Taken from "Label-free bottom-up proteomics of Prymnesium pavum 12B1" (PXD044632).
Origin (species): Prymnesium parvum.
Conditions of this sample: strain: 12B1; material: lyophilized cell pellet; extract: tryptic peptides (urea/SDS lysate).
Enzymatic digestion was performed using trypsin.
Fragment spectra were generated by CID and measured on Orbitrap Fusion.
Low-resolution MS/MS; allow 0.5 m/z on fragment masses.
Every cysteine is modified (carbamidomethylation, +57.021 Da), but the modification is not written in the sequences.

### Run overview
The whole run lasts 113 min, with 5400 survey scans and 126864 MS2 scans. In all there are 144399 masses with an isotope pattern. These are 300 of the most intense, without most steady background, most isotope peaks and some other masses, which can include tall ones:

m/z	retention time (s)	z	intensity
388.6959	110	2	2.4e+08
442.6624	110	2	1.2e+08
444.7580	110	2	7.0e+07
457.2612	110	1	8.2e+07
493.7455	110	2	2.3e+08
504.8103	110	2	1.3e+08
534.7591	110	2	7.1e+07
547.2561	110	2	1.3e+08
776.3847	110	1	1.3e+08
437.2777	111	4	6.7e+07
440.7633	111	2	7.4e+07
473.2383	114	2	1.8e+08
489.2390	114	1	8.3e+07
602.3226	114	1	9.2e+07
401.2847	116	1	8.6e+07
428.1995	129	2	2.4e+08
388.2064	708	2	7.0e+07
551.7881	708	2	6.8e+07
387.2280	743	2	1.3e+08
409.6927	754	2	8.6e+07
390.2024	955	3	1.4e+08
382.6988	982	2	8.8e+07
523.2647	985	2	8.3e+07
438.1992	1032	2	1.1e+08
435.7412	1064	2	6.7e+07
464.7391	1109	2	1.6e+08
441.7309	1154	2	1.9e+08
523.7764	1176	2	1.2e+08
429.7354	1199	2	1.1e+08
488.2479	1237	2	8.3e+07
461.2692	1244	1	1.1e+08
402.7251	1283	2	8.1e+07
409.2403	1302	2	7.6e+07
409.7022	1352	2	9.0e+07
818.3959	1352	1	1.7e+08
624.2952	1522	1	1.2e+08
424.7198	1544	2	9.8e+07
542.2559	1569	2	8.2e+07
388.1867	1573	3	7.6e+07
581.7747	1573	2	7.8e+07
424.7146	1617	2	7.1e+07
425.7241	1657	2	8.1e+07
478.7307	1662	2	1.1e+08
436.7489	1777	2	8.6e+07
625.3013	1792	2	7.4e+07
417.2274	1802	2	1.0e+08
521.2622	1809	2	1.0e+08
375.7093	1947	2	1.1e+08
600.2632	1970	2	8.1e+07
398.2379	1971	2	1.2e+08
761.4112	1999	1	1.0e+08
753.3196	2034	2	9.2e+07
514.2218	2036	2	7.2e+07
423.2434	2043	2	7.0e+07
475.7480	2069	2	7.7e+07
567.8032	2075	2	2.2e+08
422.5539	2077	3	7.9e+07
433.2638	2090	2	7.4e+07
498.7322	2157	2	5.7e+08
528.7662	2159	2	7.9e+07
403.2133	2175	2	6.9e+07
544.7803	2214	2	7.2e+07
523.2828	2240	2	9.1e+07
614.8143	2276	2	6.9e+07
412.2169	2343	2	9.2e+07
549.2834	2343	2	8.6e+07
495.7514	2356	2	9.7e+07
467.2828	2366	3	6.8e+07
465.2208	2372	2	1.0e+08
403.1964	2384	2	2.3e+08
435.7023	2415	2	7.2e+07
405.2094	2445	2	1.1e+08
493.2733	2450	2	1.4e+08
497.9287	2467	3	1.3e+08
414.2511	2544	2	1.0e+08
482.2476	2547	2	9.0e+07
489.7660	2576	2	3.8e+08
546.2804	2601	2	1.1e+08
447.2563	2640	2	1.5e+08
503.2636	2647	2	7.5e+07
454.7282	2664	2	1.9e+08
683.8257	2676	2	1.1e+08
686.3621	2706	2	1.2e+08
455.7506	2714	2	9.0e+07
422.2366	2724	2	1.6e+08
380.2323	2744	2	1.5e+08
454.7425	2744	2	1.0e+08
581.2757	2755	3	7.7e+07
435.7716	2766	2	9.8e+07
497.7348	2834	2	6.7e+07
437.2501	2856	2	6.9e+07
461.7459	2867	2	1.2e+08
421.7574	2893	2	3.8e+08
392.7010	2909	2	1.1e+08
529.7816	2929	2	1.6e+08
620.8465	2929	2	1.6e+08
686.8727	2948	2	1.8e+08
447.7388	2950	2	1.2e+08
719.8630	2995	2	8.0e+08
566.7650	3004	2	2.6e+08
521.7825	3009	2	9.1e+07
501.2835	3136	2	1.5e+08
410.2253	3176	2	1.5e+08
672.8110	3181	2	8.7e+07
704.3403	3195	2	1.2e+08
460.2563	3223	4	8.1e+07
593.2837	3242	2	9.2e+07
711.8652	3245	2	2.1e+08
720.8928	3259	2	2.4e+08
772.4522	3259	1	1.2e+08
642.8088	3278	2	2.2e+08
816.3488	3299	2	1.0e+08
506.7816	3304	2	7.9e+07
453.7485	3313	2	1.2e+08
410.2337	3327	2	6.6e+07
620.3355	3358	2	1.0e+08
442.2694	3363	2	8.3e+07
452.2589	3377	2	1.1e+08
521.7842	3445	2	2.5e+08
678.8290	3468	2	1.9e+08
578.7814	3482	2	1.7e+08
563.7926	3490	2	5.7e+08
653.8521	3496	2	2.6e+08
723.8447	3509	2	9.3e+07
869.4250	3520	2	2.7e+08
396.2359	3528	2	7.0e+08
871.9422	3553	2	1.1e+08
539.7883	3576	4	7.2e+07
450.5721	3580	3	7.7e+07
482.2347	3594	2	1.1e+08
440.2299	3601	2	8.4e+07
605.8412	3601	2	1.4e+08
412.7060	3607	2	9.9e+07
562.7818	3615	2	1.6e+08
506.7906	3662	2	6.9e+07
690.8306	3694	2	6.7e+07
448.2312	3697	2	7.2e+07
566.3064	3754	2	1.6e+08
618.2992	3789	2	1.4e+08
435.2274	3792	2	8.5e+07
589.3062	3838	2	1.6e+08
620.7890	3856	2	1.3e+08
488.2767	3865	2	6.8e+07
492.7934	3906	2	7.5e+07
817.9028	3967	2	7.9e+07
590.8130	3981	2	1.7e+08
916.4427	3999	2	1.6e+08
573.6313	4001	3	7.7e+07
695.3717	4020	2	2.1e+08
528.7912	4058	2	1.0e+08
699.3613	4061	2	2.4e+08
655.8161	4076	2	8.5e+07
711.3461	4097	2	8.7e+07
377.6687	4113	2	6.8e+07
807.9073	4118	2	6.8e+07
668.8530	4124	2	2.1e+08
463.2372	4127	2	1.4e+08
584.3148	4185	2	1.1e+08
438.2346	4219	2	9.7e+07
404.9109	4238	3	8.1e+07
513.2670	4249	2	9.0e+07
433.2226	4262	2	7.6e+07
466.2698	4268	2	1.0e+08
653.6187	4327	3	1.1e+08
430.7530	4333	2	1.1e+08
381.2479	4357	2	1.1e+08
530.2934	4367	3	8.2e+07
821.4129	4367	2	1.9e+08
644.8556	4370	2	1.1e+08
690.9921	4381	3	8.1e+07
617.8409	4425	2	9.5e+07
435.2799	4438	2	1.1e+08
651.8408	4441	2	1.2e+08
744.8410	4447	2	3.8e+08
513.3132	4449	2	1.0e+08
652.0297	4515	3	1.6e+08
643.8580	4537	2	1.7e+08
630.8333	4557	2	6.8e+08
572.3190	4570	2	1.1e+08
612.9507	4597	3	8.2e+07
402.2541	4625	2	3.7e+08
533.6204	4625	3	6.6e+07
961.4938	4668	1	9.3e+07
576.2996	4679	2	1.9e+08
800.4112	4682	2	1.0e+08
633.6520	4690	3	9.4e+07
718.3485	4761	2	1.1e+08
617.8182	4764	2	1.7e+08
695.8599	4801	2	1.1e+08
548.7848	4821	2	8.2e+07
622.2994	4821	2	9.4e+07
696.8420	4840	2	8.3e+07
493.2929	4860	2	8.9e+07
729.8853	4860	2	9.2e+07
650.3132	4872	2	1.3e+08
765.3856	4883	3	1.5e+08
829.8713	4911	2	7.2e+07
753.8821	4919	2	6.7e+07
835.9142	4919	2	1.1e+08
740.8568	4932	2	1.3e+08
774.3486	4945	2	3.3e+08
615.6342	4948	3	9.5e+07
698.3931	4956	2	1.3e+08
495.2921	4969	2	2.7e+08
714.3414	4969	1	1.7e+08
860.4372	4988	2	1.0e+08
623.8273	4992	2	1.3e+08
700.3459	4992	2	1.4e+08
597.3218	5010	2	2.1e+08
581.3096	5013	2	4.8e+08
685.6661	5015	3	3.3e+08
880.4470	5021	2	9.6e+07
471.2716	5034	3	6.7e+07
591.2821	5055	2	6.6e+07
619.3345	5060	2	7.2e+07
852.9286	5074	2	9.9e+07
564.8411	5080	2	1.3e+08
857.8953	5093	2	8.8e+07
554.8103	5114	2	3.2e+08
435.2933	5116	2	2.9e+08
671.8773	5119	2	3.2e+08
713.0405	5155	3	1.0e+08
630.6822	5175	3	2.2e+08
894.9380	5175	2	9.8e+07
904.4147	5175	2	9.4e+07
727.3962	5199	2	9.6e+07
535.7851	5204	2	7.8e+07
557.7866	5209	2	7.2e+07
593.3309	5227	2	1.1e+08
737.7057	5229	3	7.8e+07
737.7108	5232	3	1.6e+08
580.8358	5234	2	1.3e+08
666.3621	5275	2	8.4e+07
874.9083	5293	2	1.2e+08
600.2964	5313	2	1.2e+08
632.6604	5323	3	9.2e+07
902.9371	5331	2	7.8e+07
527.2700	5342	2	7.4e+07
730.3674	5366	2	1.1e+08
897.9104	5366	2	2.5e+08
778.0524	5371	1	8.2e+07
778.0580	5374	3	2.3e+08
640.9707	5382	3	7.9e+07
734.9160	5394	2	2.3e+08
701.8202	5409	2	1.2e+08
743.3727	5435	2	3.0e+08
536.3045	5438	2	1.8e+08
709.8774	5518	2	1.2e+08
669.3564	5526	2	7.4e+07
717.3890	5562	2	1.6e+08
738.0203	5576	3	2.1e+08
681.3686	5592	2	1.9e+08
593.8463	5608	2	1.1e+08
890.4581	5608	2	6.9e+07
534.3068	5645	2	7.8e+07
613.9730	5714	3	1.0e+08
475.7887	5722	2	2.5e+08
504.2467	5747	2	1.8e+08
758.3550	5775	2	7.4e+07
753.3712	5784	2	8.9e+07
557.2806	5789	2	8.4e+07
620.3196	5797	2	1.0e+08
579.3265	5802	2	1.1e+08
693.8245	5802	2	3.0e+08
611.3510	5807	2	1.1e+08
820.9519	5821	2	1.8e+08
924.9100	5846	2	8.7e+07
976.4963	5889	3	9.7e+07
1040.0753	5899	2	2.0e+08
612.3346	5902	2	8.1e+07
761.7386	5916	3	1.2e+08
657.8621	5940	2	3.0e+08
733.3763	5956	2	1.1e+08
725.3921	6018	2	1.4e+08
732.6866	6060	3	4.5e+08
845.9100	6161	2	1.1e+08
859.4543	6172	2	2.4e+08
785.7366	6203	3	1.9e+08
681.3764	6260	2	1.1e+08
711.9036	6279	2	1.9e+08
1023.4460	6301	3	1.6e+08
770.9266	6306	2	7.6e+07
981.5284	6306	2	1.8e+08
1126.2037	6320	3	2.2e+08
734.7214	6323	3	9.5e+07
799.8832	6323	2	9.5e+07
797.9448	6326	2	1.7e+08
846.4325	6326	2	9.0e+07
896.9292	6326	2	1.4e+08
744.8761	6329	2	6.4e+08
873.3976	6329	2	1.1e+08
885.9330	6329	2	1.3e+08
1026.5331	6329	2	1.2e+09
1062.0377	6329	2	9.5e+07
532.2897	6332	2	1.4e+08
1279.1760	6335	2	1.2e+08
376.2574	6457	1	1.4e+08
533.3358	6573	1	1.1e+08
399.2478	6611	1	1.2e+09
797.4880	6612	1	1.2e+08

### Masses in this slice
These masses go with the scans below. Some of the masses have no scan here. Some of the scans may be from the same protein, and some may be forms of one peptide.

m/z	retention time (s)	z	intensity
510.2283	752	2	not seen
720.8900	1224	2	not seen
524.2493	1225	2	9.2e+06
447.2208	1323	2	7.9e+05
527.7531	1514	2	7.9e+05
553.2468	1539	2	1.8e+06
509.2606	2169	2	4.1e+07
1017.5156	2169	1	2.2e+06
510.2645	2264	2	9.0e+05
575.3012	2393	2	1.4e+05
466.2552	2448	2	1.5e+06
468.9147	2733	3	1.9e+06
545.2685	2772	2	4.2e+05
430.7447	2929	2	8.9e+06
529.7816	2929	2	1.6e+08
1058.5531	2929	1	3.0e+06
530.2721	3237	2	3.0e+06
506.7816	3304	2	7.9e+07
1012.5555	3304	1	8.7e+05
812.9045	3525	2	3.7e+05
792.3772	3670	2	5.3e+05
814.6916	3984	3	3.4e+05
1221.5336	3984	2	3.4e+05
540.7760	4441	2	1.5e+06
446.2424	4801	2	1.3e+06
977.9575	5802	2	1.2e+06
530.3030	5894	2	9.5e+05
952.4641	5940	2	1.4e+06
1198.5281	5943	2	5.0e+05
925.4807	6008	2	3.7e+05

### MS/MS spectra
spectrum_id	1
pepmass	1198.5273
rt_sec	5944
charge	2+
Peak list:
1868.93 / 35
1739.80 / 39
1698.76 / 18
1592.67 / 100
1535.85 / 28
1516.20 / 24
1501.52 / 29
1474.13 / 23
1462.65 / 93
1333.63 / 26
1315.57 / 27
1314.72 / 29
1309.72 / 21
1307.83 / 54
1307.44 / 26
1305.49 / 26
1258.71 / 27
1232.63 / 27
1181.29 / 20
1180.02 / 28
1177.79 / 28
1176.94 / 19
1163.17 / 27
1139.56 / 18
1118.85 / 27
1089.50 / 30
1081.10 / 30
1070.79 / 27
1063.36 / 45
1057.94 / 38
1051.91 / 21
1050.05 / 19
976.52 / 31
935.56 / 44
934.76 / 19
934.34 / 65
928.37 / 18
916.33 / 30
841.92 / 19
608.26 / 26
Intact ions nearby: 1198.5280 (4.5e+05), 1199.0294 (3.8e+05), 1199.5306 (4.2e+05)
Ranked matches:
- LDLDAEFGDLDEEPSAASGSTEK (prob. 90%)
Protein: SRP54-type proteins GTP-binding domain-containing protein (AB1Y20_015725, A0AB34K194)
Labelled peaks:
608.26	y(6)
934.34	y(10)
1063.36	y(11) +E
1307.83	y(13) +DE
1535.85	y(15) +DL
1592.67	y(16) +G
1739.80	y(17) +F
1868.93	y(18) +E
976.52	b(9)
1089.50	b(10) +L
1333.63	b(12) +DE
1462.65	b(13) +E

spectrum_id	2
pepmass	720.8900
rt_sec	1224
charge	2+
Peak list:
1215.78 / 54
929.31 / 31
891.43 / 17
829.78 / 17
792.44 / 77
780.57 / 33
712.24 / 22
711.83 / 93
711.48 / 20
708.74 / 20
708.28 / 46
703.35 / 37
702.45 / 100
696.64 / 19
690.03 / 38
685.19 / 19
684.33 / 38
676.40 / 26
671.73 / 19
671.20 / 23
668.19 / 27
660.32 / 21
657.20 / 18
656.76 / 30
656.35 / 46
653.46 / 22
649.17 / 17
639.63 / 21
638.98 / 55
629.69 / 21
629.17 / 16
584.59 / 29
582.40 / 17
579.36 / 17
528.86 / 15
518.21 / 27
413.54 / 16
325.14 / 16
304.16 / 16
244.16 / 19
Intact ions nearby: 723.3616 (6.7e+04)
Ranked matches:
- KPNPLVGGGGGTASTK (prob. 90%)
Protein: Calmodulin (AB1Y20_003034, A0AB34JAQ5)
Labelled peaks:
792.44	y(10)
891.43	y(11) +V
1215.78	y(14) +NPL
656.76	y(15) 2+ +P
649.17	b(6)
660.32	y(8)-H2O
711.83	p-H2O 2+

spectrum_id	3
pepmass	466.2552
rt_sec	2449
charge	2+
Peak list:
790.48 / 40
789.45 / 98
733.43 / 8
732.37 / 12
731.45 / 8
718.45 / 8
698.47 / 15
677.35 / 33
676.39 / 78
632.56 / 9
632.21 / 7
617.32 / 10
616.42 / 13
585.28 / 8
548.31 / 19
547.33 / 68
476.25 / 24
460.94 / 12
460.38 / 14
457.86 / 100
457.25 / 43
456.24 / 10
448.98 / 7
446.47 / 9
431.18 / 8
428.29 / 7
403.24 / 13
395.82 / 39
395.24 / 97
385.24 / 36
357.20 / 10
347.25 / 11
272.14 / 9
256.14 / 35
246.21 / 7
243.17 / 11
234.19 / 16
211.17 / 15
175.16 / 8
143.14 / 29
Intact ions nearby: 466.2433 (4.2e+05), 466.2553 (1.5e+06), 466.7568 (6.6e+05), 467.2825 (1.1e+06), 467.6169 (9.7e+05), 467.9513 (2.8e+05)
Ranked matches:
- AALEAEISK (prob. 99%)
Protein: Calmodulin (AB1Y20_003034, A0AB34JAQ5)
Labelled peaks:
234.19	y(2) +SK
347.25	y(3) +I
476.25	y(4) +E
547.33	y(5) +A
676.39	y(6) +E
789.45	y(7) +L
395.24	y(7) 2+
143.14	b(2) +AA
256.14	b(3) +L
385.24	b(4) +E
456.24	b(5) +A
585.28	b(6) +E
698.47	b(7) +I
357.20	a(4)
428.29	a(5)
457.25	p-H2O 2+
548.31	y(5) iso1
677.35	y(6) iso1
790.48	y(7) iso1

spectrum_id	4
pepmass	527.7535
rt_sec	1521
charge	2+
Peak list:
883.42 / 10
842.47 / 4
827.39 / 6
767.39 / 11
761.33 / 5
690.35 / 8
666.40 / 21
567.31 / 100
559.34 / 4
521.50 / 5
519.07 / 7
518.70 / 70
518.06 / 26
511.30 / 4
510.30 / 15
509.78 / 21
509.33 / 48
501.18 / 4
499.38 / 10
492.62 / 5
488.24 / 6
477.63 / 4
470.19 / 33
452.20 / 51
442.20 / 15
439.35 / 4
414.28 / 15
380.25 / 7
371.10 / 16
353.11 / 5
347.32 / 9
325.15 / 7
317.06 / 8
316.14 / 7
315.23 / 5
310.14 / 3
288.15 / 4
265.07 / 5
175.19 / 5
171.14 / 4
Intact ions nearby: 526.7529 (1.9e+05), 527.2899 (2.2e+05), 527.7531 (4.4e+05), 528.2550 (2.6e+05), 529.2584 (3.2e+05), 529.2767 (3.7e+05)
Ranked matches:
- ESATVGYAEK (prob. 99%)
Protein: SRP54-type proteins GTP-binding domain-containing protein (AB1Y20_015725, A0AB34K194)
Labelled peaks:
347.32	y(3) +AEK
510.30	y(4) +Y
567.31	y(5) +G
666.40	y(6) +V
767.39	y(7) +T
288.15	b(3) +ESA
488.24	b(5) +TV
371.10	b(4)-H2O
470.19	b(5)-H2O
690.35	b(7)-H2O
761.33	b(8)-H2O
518.70	p-H2O 2+
511.30	y(4) iso1

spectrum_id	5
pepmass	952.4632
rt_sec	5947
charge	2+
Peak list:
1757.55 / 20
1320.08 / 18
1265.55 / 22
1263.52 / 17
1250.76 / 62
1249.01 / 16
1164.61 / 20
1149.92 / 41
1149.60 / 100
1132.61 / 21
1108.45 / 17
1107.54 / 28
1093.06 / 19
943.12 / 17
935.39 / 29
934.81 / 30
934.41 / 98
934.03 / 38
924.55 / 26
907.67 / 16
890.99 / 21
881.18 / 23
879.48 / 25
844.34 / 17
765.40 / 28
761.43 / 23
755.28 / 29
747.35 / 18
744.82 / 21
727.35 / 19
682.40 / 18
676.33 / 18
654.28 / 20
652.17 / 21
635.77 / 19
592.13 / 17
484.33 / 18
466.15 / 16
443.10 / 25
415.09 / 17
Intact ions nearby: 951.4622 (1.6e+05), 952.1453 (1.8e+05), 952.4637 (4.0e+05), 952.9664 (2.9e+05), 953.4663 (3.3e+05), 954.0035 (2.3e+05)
Ranked matches:
- VFDYETPTYESAIAGIK (prob. 60%)
Protein: Calmodulin (AB1Y20_003034, A0AB34JAQ5), if the peptide is right
Labelled peaks:
1149.60	y(11)
1250.76	y(12) +T
654.28	b(5)
755.28	b(6) +T
484.33	y(5)-NH3
934.41	y(9)-NH3
1132.61	y(11)-NH3
727.35	a(6)

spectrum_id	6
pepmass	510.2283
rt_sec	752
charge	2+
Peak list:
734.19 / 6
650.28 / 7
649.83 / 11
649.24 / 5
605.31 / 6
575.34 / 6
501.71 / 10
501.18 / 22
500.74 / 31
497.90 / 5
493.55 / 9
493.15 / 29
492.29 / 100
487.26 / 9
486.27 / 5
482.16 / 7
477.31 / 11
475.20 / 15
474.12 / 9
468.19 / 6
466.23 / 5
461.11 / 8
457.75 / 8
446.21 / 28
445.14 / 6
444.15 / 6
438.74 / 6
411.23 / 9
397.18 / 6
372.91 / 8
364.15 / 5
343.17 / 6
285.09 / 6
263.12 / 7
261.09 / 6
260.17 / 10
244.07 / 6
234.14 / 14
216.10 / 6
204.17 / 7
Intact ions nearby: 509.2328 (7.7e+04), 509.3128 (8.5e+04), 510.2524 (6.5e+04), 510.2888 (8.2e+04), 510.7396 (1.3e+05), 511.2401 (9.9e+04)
Ranked matches: unassigned

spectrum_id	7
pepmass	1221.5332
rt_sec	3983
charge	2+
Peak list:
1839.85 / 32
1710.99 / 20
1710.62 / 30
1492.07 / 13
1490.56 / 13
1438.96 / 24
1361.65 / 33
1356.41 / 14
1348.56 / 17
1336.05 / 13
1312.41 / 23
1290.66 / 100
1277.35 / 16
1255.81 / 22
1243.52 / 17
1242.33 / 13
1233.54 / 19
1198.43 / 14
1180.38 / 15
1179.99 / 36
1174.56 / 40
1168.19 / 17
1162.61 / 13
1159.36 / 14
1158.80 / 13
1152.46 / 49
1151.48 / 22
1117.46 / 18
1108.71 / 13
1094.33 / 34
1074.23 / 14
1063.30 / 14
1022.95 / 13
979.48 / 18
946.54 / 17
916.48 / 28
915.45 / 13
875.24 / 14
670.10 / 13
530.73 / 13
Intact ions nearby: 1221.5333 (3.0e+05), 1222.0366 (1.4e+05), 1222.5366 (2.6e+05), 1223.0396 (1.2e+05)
Ranked matches:
- GTCVNAEGYEAPVDAAQADTSSTK (prob. 90%)
Protein: Calmodulin (AB1Y20_003034, A0AB34JAQ5)
Labelled peaks:
979.48	y(10)
1094.33	y(11) +D
1290.66	y(13) +PV
1361.65	y(14) +A
1490.56	y(15) +E
1839.85	y(18) +EGY
1152.46	b(11)
1348.56	b(13) +PV
1063.30	b(10)-H2O

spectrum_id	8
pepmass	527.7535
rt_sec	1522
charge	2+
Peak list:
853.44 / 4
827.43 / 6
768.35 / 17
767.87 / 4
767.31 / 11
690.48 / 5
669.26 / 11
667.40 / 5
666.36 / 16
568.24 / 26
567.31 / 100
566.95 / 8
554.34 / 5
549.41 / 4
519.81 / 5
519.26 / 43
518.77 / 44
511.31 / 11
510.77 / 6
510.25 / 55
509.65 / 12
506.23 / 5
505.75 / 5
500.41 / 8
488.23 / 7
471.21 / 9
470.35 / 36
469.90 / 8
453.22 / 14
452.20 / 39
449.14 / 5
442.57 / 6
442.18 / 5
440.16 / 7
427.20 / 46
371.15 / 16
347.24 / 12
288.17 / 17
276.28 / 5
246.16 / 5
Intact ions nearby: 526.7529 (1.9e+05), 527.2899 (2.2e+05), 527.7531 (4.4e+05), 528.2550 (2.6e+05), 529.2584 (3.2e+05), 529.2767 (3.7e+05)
The same precursor as scan 4 and at about the same time. Shared peaks include that scan's b(3), b(5), y(3), y(4), y(5), y(6) and y(7).
Ranked matches:
- ESATVGYAEK (prob. 99%)
Protein: SRP54-type proteins GTP-binding domain-containing protein (AB1Y20_015725, A0AB34K194)
Labelled peaks:
276.28	y(2) +EK
347.24	y(3) +A
510.25	y(4) +Y
567.31	y(5) +G
666.36	y(6) +V
767.31	y(7) +T
288.17	b(3) +ESA
488.23	b(5) +TV
549.41	y(5)-H2O
371.15	b(4)-H2O
518.77	p-H2O 2+
568.24	y(5) iso1
667.40	y(6) iso1

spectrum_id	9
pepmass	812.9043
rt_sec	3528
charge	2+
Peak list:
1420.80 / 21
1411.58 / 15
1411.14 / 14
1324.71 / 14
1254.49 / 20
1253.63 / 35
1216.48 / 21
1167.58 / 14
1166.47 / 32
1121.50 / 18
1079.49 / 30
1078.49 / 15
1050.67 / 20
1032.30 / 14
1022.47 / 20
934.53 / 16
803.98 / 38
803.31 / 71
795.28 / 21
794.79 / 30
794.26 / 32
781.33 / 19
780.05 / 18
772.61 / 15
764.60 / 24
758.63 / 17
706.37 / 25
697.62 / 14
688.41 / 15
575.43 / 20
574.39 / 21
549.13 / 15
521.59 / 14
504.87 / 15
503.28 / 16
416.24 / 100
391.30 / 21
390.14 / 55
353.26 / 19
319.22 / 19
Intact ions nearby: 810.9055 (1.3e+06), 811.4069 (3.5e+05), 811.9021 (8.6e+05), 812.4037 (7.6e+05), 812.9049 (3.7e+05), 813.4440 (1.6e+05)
Ranked matches:
- VLSASSGSCTVALADGK as its M+2 isotope (prob. 90%)
Protein: Calmodulin (AB1Y20_003034, A0AB34JAQ5)
Labelled peaks:
319.22	y(3) +DGK
390.14	y(4) +A
503.28	y(5) +L
934.53	y(9)
1078.49	y(11) +GS
353.26	b(4)-H2O
574.39	y(6) or a(7)
803.31	p-H2O 2+
391.30	y(4) iso1

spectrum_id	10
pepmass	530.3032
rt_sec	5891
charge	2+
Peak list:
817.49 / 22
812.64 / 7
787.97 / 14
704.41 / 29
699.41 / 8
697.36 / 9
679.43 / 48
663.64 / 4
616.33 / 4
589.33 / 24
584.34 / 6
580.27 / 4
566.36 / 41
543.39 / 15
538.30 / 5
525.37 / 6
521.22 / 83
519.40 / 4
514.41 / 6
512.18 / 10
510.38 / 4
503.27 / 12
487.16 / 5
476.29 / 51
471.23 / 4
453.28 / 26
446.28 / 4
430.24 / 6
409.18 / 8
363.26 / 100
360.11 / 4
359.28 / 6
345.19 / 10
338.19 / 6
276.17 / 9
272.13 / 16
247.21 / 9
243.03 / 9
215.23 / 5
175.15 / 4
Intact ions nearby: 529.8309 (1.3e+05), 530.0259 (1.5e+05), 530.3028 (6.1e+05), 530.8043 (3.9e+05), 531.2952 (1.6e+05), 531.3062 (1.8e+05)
Ranked matches:
- ELLDLLSTR (prob. 99%)
Protein: Methyltransferase type 11 domain-containing protein (AB1Y20_006823, A0AB34J1S3)
Labelled peaks:
175.15	y(1) +R
276.17	y(2) +T
363.26	y(3) +S
476.29	y(4) +L
589.33	y(5) +L
704.41	y(6) +D
817.49	y(7) +L
409.18	y(7) 2+
243.03	b(2) +EL
471.23	b(4) +LD
584.34	b(5) +L
697.36	b(6) +L
345.19	y(3)-H2O
338.19	b(3)-H2O
453.28	b(4)-H2O
566.36	b(5)-H2O
679.43	b(6)-H2O
215.23	a(2)
521.22	p-H2O 2+

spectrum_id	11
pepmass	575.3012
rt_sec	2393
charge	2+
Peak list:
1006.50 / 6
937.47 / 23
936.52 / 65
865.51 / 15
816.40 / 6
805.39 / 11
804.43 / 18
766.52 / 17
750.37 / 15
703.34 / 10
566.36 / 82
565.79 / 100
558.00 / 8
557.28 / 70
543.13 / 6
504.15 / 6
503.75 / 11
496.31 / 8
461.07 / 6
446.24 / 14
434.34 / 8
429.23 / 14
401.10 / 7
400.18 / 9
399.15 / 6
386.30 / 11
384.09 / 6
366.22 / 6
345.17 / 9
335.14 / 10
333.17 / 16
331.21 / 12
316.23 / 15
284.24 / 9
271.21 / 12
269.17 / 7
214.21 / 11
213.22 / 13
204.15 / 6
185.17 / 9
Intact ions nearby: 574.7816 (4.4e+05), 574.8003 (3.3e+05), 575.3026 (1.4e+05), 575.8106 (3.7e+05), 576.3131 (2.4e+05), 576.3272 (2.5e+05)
Ranked matches:
- VLADGCVVTSK as its M+1 isotope (prob. 99%)
Protein: Nucleotide-diphospho-sugar transferase domain-containing protein (AB1Y20_019142, A0AB34JTU3)
Labelled peaks:
335.14	y(3) +TSK
434.34	y(4) +V
750.37	y(7) +GCV
865.51	y(8) +D
936.52	y(9) +A
213.22	b(2) +VL
284.24	b(3) +A
399.15	b(4) +D
185.17	a(2)
565.79	p-H2O 2+
937.47	y(9) iso1

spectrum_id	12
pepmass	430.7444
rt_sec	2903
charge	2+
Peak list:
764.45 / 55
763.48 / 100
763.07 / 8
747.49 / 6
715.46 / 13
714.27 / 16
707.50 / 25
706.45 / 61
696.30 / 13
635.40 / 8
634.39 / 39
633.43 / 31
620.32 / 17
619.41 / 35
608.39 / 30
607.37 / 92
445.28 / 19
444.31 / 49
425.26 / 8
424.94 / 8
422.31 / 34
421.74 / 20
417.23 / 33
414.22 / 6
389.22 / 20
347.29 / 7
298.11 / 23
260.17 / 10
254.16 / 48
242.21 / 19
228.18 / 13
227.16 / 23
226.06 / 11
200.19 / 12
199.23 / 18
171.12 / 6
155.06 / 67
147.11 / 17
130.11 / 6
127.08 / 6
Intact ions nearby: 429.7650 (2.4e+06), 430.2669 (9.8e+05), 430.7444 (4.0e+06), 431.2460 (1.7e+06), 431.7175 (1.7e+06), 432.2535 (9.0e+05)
Ranked matches:
- PGVYPSLK (prob. 99%)
Protein: Uncharacterized protein (AB1Y20_008393, A0AB34ISZ6)
Labelled peaks:
147.11	y(1) +K
260.17	y(2) +L
347.29	y(3) +S
444.31	y(4) +P
607.37	y(5) +Y
706.45	y(6) +V
763.48	y(7) +G
155.06	b(2) +PG
254.16	b(3) +V
417.23	b(4) +Y
714.27	b(7) +PSL
130.11	y(1)-NH3
242.21	y(2)-H2O
696.30	b(7)-H2O
127.08	a(2)
226.06	a(3)
389.22	a(4)
421.74	p-H2O 2+
445.28	y(4) iso1
608.39	y(5) iso1
707.50	y(6) iso1
764.45	y(7) iso1

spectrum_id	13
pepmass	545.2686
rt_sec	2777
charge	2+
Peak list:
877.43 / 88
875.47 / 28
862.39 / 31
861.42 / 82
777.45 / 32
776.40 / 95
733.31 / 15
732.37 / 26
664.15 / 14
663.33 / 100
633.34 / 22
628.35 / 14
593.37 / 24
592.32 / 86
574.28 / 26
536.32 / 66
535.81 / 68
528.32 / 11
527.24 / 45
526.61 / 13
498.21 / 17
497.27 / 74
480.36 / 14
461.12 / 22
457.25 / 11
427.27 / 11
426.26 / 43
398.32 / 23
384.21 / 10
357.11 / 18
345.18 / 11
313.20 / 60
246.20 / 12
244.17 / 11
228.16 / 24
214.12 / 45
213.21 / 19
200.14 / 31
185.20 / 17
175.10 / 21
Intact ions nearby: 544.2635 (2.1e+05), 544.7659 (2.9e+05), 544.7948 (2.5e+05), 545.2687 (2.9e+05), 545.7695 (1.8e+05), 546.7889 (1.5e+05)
Ranked matches:
- VLDENCLAR (prob. 90%)
Protein: Nucleotide-diphospho-sugar transferase domain-containing protein (AB1Y20_019142, A0AB34JTU3)
Labelled peaks:
175.10	y(1) +R
246.20	y(2) +A
633.34	y(5) +NCL
877.43	y(7) +DE
213.21	b(2) +VL
457.25	b(4) +DE
228.16	y(2)-H2O
185.20	a(2)
536.32	p-H2O 2+

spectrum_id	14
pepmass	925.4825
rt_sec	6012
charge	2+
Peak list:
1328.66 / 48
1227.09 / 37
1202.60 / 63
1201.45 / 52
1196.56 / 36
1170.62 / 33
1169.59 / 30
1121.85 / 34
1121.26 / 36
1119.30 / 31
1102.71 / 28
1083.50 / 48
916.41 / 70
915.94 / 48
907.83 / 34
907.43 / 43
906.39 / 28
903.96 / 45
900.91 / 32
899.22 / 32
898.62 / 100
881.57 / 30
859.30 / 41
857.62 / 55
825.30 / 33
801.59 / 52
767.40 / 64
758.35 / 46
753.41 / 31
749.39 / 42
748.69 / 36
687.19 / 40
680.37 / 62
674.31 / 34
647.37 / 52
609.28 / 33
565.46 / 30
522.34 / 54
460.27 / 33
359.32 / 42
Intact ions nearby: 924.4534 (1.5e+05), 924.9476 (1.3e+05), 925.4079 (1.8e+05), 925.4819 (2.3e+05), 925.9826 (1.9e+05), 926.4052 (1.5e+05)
Ranked matches:
- ASGTLEAVQLISASYPSR (prob. 90%)
Protein: Calmodulin (AB1Y20_003034, A0AB34JAQ5)
Labelled peaks:
359.32	y(3) +PSR
522.34	y(4) +Y
609.28	y(5) +S
680.37	y(6) +A
767.40	y(7) +S
1121.85	y(10) +QLI
857.62	b(9)
1083.50	b(11) +LI
1170.62	b(12) +S
1328.66	b(14) +AS
916.41	p-H2O 2+

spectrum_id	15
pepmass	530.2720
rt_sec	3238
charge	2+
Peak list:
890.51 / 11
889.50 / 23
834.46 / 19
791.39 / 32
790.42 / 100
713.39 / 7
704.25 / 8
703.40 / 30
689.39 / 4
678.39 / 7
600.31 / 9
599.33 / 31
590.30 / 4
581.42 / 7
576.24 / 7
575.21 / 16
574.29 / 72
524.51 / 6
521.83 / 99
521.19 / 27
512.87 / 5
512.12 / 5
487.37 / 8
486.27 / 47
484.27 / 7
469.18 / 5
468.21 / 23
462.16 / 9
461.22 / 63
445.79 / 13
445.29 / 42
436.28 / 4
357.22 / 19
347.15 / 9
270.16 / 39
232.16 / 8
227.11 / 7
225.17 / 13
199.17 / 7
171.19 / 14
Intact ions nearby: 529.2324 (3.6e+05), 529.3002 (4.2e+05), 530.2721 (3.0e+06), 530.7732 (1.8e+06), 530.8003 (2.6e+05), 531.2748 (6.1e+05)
Ranked matches:
- GLVSEINN(deam)GR (prob. 98%)
Protein: Uncharacterized protein (AB1Y20_008393, A0AB34ISZ6)
Labelled peaks:
232.16	y(2) +GR
347.15	y(3) +N(deam)
461.22	y(4) +N
574.29	y(5) +I
703.40	y(6) +E
790.42	y(7) +S
889.50	y(8) +V
445.29	y(8) 2+
171.19	b(2) +GL
270.16	b(3) +V
357.22	b(4) +S
486.27	b(5) +E
599.33	b(6) +I
713.39	b(7) +N
436.28	y(8)-H2O 2+
468.21	b(5)-H2O
581.42	b(6)-H2O
521.19	p-H2O 2+
462.16	y(4) iso1
469.18	b(5)-H2O iso1
487.37	b(5) iso1
575.21	y(5) iso1
600.31	b(6) iso1
704.25	y(6) iso1
791.39	y(7) iso1
890.51	y(8) iso1

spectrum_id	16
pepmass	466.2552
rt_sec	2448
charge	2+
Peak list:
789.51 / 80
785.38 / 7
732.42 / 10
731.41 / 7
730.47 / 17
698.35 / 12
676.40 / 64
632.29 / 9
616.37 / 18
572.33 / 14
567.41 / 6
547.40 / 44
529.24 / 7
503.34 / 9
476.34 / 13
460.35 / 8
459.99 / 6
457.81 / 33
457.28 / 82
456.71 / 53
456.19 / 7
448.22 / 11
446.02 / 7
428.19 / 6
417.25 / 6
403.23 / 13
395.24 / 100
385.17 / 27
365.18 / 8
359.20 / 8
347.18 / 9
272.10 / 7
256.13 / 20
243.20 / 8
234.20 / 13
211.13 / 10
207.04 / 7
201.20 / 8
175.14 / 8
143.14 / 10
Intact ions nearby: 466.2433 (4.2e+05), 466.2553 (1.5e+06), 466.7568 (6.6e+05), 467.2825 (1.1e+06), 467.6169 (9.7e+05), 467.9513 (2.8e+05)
The same precursor as scan 3 and at about the same time. Recurring here: scan 3's b(7), y(2), y(3), y(4), y(5), y(6), y(7) and y(7) 2+.
Ranked matches:
- AALEAEISK (prob. 99%)
Protein: Calmodulin (AB1Y20_003034, A0AB34JAQ5)
Labelled peaks:
234.20	y(2) +SK
347.18	y(3) +I
476.34	y(4) +E
547.40	y(5) +A
676.40	y(6) +E
789.51	y(7) +L
395.24	y(7) 2+
143.14	b(2) +AA
256.13	b(3) +L
385.17	b(4) +E
456.19	b(5) +A
698.35	b(7) +EI
785.38	b(8) +S
529.24	y(5)-H2O
567.41	b(6)-H2O
457.28	p-H2O 2+

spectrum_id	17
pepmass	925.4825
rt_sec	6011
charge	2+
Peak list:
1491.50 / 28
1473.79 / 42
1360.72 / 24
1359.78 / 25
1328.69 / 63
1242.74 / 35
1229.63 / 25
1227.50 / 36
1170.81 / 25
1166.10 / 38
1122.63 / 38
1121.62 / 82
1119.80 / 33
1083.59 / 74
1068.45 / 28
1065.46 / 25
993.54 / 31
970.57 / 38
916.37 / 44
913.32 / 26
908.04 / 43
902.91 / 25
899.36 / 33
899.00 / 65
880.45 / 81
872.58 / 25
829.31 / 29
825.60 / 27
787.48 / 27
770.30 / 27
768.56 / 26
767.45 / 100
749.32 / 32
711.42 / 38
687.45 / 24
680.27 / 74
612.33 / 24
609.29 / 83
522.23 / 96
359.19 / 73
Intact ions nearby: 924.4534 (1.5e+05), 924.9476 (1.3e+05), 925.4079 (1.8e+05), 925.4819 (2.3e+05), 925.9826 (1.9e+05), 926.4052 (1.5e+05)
The same precursor as scan 14 and at about the same time. Recurring here: scan 14's b(11), b(12), b(14), y(3), y(4), y(5), y(6) and y(10).
Ranked matches:
- ASGTLEAVQLISASYPSR (prob. 90%)
Protein: Calmodulin (AB1Y20_003034, A0AB34JAQ5)
Labelled peaks:
359.19	y(3) +PSR
522.23	y(4) +Y
609.29	y(5) +S
680.27	y(6) +A
880.45	y(8) +IS
993.54	y(9) +L
1121.62	y(10) +Q
970.57	b(10)
1083.59	b(11) +I
1170.81	b(12) +S
1328.69	b(14) +AS
749.32	y(7)-H2O
612.33	b(7)-H2O
1065.46	b(11)-H2O
1473.79	b(15)-H2O
767.45	y(7) or y(14) 2+
916.37	p-H2O 2+
1122.63	y(10) iso1

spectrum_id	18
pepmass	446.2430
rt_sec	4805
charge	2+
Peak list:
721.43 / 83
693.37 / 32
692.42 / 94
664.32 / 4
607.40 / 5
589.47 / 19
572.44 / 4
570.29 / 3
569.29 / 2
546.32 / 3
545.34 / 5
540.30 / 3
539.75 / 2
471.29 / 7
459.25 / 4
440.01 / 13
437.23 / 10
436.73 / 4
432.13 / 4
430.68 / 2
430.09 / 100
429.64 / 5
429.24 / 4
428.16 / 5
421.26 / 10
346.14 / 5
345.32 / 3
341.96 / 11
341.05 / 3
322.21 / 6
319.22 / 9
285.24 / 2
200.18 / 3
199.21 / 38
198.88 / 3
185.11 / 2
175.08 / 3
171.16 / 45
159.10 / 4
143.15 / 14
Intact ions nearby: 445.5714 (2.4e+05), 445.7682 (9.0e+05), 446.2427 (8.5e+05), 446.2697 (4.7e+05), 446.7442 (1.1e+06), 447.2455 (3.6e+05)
Ranked matches:
- AVGGWVFR (prob. 99%)
Protein: Calmodulin (AB1Y20_003034, A0AB34JAQ5)
Labelled peaks:
175.08	y(1) +R
322.21	y(2) +F
421.26	y(3) +V
607.40	y(4) +W
664.32	y(5) +G
721.43	y(6) +G
171.16	b(2) +AV
285.24	b(4) +GG
471.29	b(5) +W
570.29	b(6) +V
143.15	a(2)
437.23	p-H2O 2+
159.10	immonium W

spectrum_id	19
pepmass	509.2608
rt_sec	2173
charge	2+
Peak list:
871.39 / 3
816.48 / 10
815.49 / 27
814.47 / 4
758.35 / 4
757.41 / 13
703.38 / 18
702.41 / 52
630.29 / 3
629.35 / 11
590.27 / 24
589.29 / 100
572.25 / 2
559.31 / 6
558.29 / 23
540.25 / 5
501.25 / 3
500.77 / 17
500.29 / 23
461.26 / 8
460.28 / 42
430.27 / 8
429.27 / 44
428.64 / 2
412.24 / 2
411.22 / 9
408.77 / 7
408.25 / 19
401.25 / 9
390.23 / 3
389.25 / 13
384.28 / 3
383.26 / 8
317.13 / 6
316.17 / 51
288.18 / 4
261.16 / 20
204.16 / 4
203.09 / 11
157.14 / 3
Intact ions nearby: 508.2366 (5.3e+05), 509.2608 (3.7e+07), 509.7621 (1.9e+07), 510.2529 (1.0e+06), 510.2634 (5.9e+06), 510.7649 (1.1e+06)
Ranked matches:
- SDLLEAQGGK (prob. 99%)
Protein: Uncharacterized protein (AB1Y20_008393, A0AB34ISZ6)
Labelled peaks:
204.16	y(2) +GK
261.16	y(3) +G
389.25	y(4) +Q
460.28	y(5) +A
589.29	y(6) +E
702.41	y(7) +L
815.49	y(8) +L
408.25	y(8) 2+
203.09	b(2) +SD
316.17	b(3) +L
429.27	b(4) +L
558.29	b(5) +E
629.35	b(6) +A
757.41	b(7) +Q
814.47	b(8) +G
871.39	b(9) +G
572.25	y(6)-NH3
411.22	b(4)-H2O
540.25	b(5)-H2O
288.18	a(3)
401.25	a(4)
500.29	p-H2O 2+
390.23	y(4) iso1
430.27	b(4) iso1
461.26	y(5) iso1
559.31	b(5) iso1
590.27	y(6) iso1
630.29	b(6) iso1
703.38	y(7) iso1
758.35	b(7) iso1
816.48	y(8) iso1

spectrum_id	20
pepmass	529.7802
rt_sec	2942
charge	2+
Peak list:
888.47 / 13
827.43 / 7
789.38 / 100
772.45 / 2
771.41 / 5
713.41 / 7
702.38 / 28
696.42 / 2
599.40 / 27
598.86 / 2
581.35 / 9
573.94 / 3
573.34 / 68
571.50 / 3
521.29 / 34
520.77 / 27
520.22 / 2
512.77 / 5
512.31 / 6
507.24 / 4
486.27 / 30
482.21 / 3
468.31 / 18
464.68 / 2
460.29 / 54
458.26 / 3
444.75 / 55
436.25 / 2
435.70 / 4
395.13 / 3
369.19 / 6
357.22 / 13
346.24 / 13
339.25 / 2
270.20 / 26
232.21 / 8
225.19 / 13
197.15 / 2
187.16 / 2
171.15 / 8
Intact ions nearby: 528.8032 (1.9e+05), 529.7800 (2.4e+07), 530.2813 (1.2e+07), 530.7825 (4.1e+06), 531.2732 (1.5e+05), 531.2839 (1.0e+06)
Compared with scan 15, the neutral mass is about 0.98 Da lighter. Recurring here: scan 15's b(2), b(3), b(4), b(5), b(6), b(7) and y(2).
Ranked matches:
- GLVSEINNGR (prob. 99%)
Protein: Uncharacterized protein (AB1Y20_008393, A0AB34ISZ6)
Labelled peaks:
232.21	y(2) +GR
346.24	y(3) +N
460.29	y(4) +N
573.34	y(5) +I
702.38	y(6) +E
789.38	y(7) +S
395.13	y(7) 2+
888.47	y(8) +V
444.75	y(8) 2+
171.15	b(2) +GL
270.20	b(3) +V
357.22	b(4) +S
486.27	b(5) +E
599.40	b(6) +I
713.41	b(7) +N
827.43	b(8) +N
771.41	y(7)-H2O
339.25	b(4)-H2O
468.31	b(5)-H2O
581.35	b(6)-H2O
696.42	b(7)-NH3
458.26	a(5)
520.77	p-H2O 2+

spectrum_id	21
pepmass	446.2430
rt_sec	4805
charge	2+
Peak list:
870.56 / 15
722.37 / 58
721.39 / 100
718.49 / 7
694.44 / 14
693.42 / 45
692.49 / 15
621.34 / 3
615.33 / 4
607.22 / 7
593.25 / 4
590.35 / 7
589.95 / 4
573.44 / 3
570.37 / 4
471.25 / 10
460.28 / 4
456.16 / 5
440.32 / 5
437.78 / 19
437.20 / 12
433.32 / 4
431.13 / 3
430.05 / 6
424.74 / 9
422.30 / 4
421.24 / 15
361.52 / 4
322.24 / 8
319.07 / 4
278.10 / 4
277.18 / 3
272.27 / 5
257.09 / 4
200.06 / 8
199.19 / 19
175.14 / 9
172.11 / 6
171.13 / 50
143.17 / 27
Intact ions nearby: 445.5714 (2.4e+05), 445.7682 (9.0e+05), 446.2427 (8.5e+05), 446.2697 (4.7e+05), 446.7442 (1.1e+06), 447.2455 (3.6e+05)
The same precursor as scan 18 and at about the same time. Recurring here: scan 18's b(2), b(5), b(6), y(1), y(2), y(3), y(4) and y(6).
Ranked matches:
- AVGGWVFR (prob. 99%)
Protein: Calmodulin (AB1Y20_003034, A0AB34JAQ5)
Labelled peaks:
175.14	y(1) +R
322.24	y(2) +F
421.24	y(3) +V
607.22	y(4) +W
721.39	y(6) +GG
171.13	b(2) +AV
471.25	b(5) +GGW
570.37	b(6) +V
590.35	y(4)-NH3
143.17	a(2)
437.20	p-H2O 2+
422.30	y(3) iso1
722.37	y(6) iso1

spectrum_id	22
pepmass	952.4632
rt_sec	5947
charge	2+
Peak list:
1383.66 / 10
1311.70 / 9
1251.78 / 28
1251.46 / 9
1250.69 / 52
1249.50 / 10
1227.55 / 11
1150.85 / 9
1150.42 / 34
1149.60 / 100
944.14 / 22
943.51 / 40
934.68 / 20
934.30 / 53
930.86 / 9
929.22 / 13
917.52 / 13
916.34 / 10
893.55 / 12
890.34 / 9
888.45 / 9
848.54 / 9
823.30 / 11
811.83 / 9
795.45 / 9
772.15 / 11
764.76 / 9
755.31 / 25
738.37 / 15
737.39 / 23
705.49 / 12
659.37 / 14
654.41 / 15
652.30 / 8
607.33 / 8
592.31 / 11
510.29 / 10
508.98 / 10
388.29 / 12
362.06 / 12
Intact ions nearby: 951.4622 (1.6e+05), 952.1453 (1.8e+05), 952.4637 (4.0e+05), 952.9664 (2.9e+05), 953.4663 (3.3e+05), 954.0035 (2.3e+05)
Ranked matches:
- VFDYETPTYESAIAGIK (prob. 90%)
Protein: Calmodulin (AB1Y20_003034, A0AB34JAQ5)
Labelled peaks:
388.29	y(4)
659.37	y(7) +SAI
1149.60	y(11)
1250.69	y(12) +T
772.15	y(14) 2+ +YE
362.06	b(3) +VFD
755.31	b(6) +YET
737.39	b(6)-H2O
1227.55	b(10)-H2O
943.51	p-H2O 2+
1150.42	y(11) iso1

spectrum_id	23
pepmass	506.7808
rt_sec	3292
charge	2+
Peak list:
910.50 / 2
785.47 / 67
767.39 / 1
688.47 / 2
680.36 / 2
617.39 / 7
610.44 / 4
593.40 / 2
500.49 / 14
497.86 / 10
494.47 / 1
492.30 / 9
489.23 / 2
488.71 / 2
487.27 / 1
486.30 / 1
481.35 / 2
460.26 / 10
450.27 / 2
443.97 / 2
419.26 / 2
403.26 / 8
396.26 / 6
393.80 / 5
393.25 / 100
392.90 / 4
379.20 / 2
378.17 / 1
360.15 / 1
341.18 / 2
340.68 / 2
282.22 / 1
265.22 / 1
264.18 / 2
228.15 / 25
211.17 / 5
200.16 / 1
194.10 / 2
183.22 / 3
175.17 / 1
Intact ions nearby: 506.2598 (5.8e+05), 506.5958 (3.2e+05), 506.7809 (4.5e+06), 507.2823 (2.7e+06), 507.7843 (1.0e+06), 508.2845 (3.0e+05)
Ranked matches:
- LNPALTPMR (prob. 99%)
Protein: Uncharacterized protein (AB1Y20_008393, A0AB34ISZ6)
Labelled peaks:
175.17	y(1) +R
403.26	y(3) +PM
617.39	y(5) +LT
688.47	y(6) +A
785.47	y(7) +P
393.25	y(7) 2+
228.15	b(2) +LN
396.26	b(4) +PA
610.44	b(6) +LT
211.17	b(2)-NH3
492.30	b(5)-NH3
497.86	p-H2O 2+

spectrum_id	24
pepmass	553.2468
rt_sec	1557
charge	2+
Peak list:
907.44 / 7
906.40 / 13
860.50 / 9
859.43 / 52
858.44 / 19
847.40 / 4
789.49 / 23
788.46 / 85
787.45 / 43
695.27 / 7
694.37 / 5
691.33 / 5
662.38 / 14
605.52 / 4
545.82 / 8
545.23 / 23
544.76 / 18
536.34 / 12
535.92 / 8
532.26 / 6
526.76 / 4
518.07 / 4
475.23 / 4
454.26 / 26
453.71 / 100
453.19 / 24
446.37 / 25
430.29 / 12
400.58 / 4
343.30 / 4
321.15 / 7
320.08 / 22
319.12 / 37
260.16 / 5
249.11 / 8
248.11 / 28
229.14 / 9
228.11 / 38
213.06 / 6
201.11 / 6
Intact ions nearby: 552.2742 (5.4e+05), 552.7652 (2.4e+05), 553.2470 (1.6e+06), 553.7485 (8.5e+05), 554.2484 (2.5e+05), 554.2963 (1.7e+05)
Ranked matches:
- SCAPSEGIER (prob. 60%)
Protein: Calmodulin (AB1Y20_003034, A0AB34JAQ5), if the peptide is right
Labelled peaks:
787.45	y(7)
858.44	y(8) +A
248.11	b(2) +SC
319.12	b(3) +A
475.23	a(5)

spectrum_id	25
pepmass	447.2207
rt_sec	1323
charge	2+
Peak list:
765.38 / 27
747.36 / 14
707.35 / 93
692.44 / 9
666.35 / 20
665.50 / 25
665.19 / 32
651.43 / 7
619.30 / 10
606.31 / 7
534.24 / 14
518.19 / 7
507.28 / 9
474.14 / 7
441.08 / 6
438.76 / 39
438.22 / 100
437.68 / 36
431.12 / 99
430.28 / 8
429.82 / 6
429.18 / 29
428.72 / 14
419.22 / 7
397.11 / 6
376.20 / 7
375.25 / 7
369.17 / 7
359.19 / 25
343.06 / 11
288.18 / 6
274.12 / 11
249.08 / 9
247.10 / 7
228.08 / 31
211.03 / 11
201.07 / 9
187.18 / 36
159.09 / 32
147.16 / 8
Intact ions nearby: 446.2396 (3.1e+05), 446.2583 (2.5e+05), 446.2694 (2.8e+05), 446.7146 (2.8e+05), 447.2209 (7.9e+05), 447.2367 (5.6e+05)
Ranked matches:
- SVTVMNDK (prob. 99%)
Protein: Calmodulin (AB1Y20_003034, A0AB34JAQ5)
Labelled peaks:
147.16	y(1) +K
507.28	y(4) +MND
606.31	y(5) +V
707.35	y(6) +T
187.18	b(2) +SV
288.18	b(3) +T
518.19	b(5) +VM
747.36	b(7) +ND
369.17	b(4)-H2O
159.09	a(2)
359.19	y(3)-NH3 or a(4)
438.22	p-H2O 2+

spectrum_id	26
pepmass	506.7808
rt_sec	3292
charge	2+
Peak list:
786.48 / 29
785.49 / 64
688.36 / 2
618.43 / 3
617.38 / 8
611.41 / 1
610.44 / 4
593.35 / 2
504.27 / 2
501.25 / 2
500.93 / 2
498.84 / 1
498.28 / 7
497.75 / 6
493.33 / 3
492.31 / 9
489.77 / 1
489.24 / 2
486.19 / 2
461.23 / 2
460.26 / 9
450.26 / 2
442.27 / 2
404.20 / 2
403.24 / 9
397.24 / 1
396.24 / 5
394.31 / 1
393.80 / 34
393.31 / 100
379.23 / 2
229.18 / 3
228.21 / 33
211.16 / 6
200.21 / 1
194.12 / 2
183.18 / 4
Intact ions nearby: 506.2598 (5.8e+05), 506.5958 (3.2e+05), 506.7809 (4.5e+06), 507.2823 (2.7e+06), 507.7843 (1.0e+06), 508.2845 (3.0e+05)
The same precursor as scan 23 and at about the same time. Shared peaks include that scan's b(2), b(4), b(6), y(3), y(5), y(6), y(7) and y(7) 2+.
Ranked matches:
- LNPALTPMR (prob. 99%)
Protein: Uncharacterized protein (AB1Y20_008393, A0AB34ISZ6)
Labelled peaks:
403.24	y(3) +PMR
617.38	y(5) +LT
688.36	y(6) +A
785.49	y(7) +P
393.31	y(7) 2+
228.21	b(2) +LN
396.24	b(4) +PA
610.44	b(6) +LT
486.19	y(4)-H2O
211.16	b(2)-NH3
379.23	b(4)-NH3
492.31	b(5)-NH3
497.75	p-H2O 2+
397.24	b(4) iso1
404.20	y(3) iso1
493.33	b(5)-NH3 iso1
611.41	b(6) iso1
618.43	y(5) iso1
786.48	y(7) iso1

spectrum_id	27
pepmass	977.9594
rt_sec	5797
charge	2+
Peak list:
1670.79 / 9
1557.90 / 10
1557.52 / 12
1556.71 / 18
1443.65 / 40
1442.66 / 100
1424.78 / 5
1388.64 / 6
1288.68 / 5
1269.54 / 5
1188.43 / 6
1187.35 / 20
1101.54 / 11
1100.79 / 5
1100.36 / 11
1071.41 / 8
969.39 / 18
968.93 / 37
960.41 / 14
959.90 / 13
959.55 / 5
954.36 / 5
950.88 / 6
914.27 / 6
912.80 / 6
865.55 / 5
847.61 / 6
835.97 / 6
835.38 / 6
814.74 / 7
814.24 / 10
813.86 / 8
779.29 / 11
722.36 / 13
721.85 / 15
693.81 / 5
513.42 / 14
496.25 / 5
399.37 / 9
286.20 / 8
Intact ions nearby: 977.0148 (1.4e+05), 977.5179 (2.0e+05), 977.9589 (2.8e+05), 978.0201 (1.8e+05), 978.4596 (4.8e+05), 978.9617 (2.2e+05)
Ranked matches:
- WVLNPGTSSTYDEWTAK (prob. 90%)
Protein: Calmodulin (AB1Y20_003034, A0AB34JAQ5)
Labelled peaks:
1100.36	y(9)
1187.35	y(10) +S
1288.68	y(11) +T
1442.66	y(13) +PG
721.85	y(13) 2+
1556.71	y(14) +N
779.29	y(14) 2+
835.38	y(15) 2+ +L
286.20	b(2) +WV
399.37	b(3) +L
513.42	b(4) +N
1424.78	y(13)-H2O
496.25	b(4)-NH3
968.93	p-H2O 2+
1188.43	y(10) iso1
1443.65	y(13) iso1
1557.52	y(14) iso1

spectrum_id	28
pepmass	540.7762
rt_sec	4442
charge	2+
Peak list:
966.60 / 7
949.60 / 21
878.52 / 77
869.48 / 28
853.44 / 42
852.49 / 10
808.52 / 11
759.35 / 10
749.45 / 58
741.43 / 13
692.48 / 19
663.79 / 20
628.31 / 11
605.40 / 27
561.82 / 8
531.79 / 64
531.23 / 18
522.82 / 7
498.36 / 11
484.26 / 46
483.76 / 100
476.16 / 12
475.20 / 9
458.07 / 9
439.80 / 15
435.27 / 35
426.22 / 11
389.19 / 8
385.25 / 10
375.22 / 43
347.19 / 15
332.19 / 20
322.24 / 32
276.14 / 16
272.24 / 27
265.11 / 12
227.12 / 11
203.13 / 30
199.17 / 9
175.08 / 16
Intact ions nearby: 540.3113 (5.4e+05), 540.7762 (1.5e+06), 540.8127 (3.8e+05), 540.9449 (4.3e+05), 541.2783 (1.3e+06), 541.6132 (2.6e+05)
Ranked matches:
- MAEGSGLIFR (prob. 99%)
Protein: Calmodulin (AB1Y20_003034, A0AB34JAQ5)
Labelled peaks:
322.24	y(2) +FR
435.27	y(3) +I
605.40	y(5) +GL
692.48	y(6) +S
749.45	y(7) +G
375.22	y(7) 2+
878.52	y(8) +E
439.80	y(8) 2+
949.60	y(9) +A
475.20	y(9) 2+
203.13	b(2) +MA
332.19	b(3) +E
389.19	b(4) +G
476.16	b(5) +S
759.35	b(8) +GLI
628.31	b(7)-H2O
741.43	b(8)-H2O
175.08	y(1) or a(2)
531.79	p-H2O 2+

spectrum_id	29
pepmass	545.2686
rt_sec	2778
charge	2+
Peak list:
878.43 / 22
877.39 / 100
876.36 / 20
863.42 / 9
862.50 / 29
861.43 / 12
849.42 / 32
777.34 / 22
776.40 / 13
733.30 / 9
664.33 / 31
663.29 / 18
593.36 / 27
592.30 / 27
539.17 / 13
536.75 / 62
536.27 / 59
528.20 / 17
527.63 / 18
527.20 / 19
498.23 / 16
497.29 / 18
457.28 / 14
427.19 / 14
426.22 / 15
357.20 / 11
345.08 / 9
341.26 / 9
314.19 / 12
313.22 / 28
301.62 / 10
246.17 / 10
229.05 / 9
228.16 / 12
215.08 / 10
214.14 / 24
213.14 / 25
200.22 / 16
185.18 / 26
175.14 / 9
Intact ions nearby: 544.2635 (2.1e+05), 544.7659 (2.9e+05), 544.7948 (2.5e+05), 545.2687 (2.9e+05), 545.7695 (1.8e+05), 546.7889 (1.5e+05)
The same precursor as scan 13 and at about the same time. The peaks in common include scan 13's b(2), b(4), y(1), y(2) and y(7).
Ranked matches:
- VLDENCLAR (prob. 99%)
Protein: Nucleotide-diphospho-sugar transferase domain-containing protein (AB1Y20_019142, A0AB34JTU3)
Labelled peaks:
175.14	y(1) +R
246.17	y(2) +A
877.39	y(7)
213.14	b(2) +VL
457.28	b(4) +DE
228.16	y(2)-H2O
341.26	y(3)-H2O
185.18	a(2)
536.75	p-H2O 2+
878.43	y(7) iso1

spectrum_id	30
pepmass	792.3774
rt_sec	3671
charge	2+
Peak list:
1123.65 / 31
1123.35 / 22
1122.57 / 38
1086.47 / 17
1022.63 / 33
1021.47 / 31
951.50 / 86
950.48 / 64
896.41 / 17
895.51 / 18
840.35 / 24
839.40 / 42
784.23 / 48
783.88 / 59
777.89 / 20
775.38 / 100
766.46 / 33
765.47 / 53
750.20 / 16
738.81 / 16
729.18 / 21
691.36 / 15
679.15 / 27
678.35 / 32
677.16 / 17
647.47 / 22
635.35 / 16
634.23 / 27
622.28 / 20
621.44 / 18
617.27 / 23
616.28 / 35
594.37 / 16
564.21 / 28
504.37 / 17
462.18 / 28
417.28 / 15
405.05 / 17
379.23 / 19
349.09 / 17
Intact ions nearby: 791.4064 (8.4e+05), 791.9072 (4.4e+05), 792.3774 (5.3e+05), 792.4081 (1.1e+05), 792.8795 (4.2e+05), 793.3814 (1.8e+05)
Ranked matches:
- GAYGITAGQSGGANGFR (prob. 99%)
Protein: Methyltransferase type 11 domain-containing protein (AB1Y20_006823, A0AB34J1S3)
Labelled peaks:
379.23	y(3) +GFR
564.21	y(5) +AN
621.44	y(6) +G
678.35	y(7) +G
765.47	y(8) +S
950.48	y(10) +GQ
1021.47	y(11) +A
1122.57	y(12) +T
349.09	b(4)
462.18	b(5) +I
634.23	b(7) +TA
691.36	b(8) +G
616.28	b(7)-H2O
766.46	y(8) iso1

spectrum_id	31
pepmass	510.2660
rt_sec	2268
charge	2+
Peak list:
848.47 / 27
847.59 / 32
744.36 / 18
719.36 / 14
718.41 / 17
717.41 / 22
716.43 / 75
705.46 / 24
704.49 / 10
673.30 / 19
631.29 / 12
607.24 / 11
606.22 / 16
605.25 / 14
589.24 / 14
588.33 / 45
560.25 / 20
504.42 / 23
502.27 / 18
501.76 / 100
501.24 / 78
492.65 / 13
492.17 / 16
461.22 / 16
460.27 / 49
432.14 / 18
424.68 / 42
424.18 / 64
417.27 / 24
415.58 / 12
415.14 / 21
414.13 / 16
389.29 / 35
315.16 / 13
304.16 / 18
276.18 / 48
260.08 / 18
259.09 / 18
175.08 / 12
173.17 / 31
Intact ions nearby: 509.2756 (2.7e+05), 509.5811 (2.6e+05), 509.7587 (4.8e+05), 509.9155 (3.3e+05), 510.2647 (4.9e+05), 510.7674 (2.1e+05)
Ranked matches:
- TAMQQALTR (prob. 99%)
Protein: SRP54-type proteins GTP-binding domain-containing protein (AB1Y20_015725, A0AB34K194)
Labelled peaks:
175.08	y(1) +R
389.29	y(3) +LT
460.27	y(4) +A
588.33	y(5) +Q
716.43	y(6) +Q
847.59	y(7) +M
424.18	y(7) 2+
173.17	b(2) +TA
304.16	b(3) +M
432.14	b(4) +Q
560.25	b(5) +Q
631.29	b(6) +A
744.36	b(7) +L
414.13	b(4)-H2O
415.14	b(4)-NH3
276.18	y(2) or a(3)
501.76	p-H2O 2+
461.22	y(4) iso1
589.24	y(5) iso1
717.41	y(6) iso1

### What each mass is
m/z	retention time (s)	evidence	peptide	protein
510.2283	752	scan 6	unknown	-
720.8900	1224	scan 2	KPNPLVGGGGGTASTK	Calmodulin (A0AB34JAQ5)
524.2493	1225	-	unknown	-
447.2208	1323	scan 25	SVTVMNDK	Calmodulin (A0AB34JAQ5)
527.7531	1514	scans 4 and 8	ESATVGYAEK	SRP54-type proteins GTP-binding domain-containing protein (A0AB34K194)
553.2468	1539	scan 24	SCAPSEGIER (uncertain)	Calmodulin (A0AB34JAQ5), if the peptide is right
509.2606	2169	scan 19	SDLLEAQGGK	Uncharacterized protein (A0AB34ISZ6)
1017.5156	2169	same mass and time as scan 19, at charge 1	SDLLEAQGGK	Uncharacterized protein (A0AB34ISZ6)
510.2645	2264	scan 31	TAMQQALTR	SRP54-type proteins GTP-binding domain-containing protein (A0AB34K194)
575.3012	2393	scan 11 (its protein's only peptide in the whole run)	VLADGCVVTSK as its M+1 isotope	Nucleotide-diphospho-sugar transferase domain-containing protein (A0AB34JTU3) (rests on one peptide)
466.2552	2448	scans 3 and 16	AALEAEISK	Calmodulin (A0AB34JAQ5)
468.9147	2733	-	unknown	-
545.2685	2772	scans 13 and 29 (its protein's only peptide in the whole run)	VLDENCLAR	Nucleotide-diphospho-sugar transferase domain-containing protein (A0AB34JTU3) (rests on one peptide)
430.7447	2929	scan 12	PGVYPSLK	Uncharacterized protein (A0AB34ISZ6)
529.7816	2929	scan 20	GLVSEINNGR	Uncharacterized protein (A0AB34ISZ6)
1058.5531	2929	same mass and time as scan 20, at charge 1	GLVSEINNGR	Uncharacterized protein (A0AB34ISZ6)
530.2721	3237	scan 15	GLVSEINN(deam)GR	Uncharacterized protein (A0AB34ISZ6)
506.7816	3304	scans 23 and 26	LNPALTPMR	Uncharacterized protein (A0AB34ISZ6)
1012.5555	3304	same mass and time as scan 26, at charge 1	LNPALTPMR	Uncharacterized protein (A0AB34ISZ6)
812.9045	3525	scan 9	VLSASSGSCTVALADGK as its M+2 isotope	Calmodulin (A0AB34JAQ5)
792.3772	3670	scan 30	GAYGITAGQSGGANGFR	Methyltransferase type 11 domain-containing protein (A0AB34J1S3)
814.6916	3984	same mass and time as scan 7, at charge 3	GTCVNAEGYEAPVDAAQADTSSTK	Calmodulin (A0AB34JAQ5)
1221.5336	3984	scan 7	GTCVNAEGYEAPVDAAQADTSSTK	Calmodulin (A0AB34JAQ5)
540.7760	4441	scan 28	MAEGSGLIFR	Calmodulin (A0AB34JAQ5)
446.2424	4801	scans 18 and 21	AVGGWVFR	Calmodulin (A0AB34JAQ5)
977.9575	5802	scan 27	WVLNPGTSSTYDEWTAK	Calmodulin (A0AB34JAQ5)
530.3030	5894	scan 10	ELLDLLSTR	Methyltransferase type 11 domain-containing protein (A0AB34J1S3)
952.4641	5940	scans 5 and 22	VFDYETPTYESAIAGIK	Calmodulin (A0AB34JAQ5)
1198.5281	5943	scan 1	LDLDAEFGDLDEEPSAASGSTEK	SRP54-type proteins GTP-binding domain-containing protein (A0AB34K194)
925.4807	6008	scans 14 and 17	ASGTLEAVQLISASYPSR	Calmodulin (A0AB34JAQ5)

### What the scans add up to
- Scans 1, 4, 8 and 31: 3 peptides of SRP54-type proteins GTP-binding domain-containing protein (AB1Y20_015725, A0AB34K194). These scans cover residues 154-163, 267-289 and 364-372 of its 601 residues.
- Scans 2, 3, 7, 9, 14, 16, 17, 18, 21, 22, 25, 27 and 28: 10 peptides of Calmodulin (AB1Y20_003034, A0AB34JAQ5). These scans cover residues 47-63, 395-402, 683-700, 793-800, 916-931, 1032-1048, 1496-1519, 1523-1532, 1892-1900 and 2004-2020 of its 2026 residues. Scans 5 and 24 may belong here too.
- Scans 10 and 30: 2 peptides of Methyltransferase type 11 domain-containing protein (AB1Y20_006823, A0AB34J1S3). These scans cover residues 94-102 and 259-275 of its 338 residues.
- Scans 11, 13 and 29: 2 peptides of Nucleotide-diphospho-sugar transferase domain-containing protein (AB1Y20_019142, A0AB34JTU3). These scans cover residues 398-406 and 438-448 of its 873 residues.
- Scans 12, 15, 19, 20, 23 and 26: 4 peptides of Uncharacterized protein (AB1Y20_008393, A0AB34ISZ6). These scans cover residues 44-52, 151-160, 168-175 and 205-214 of its 271 residues.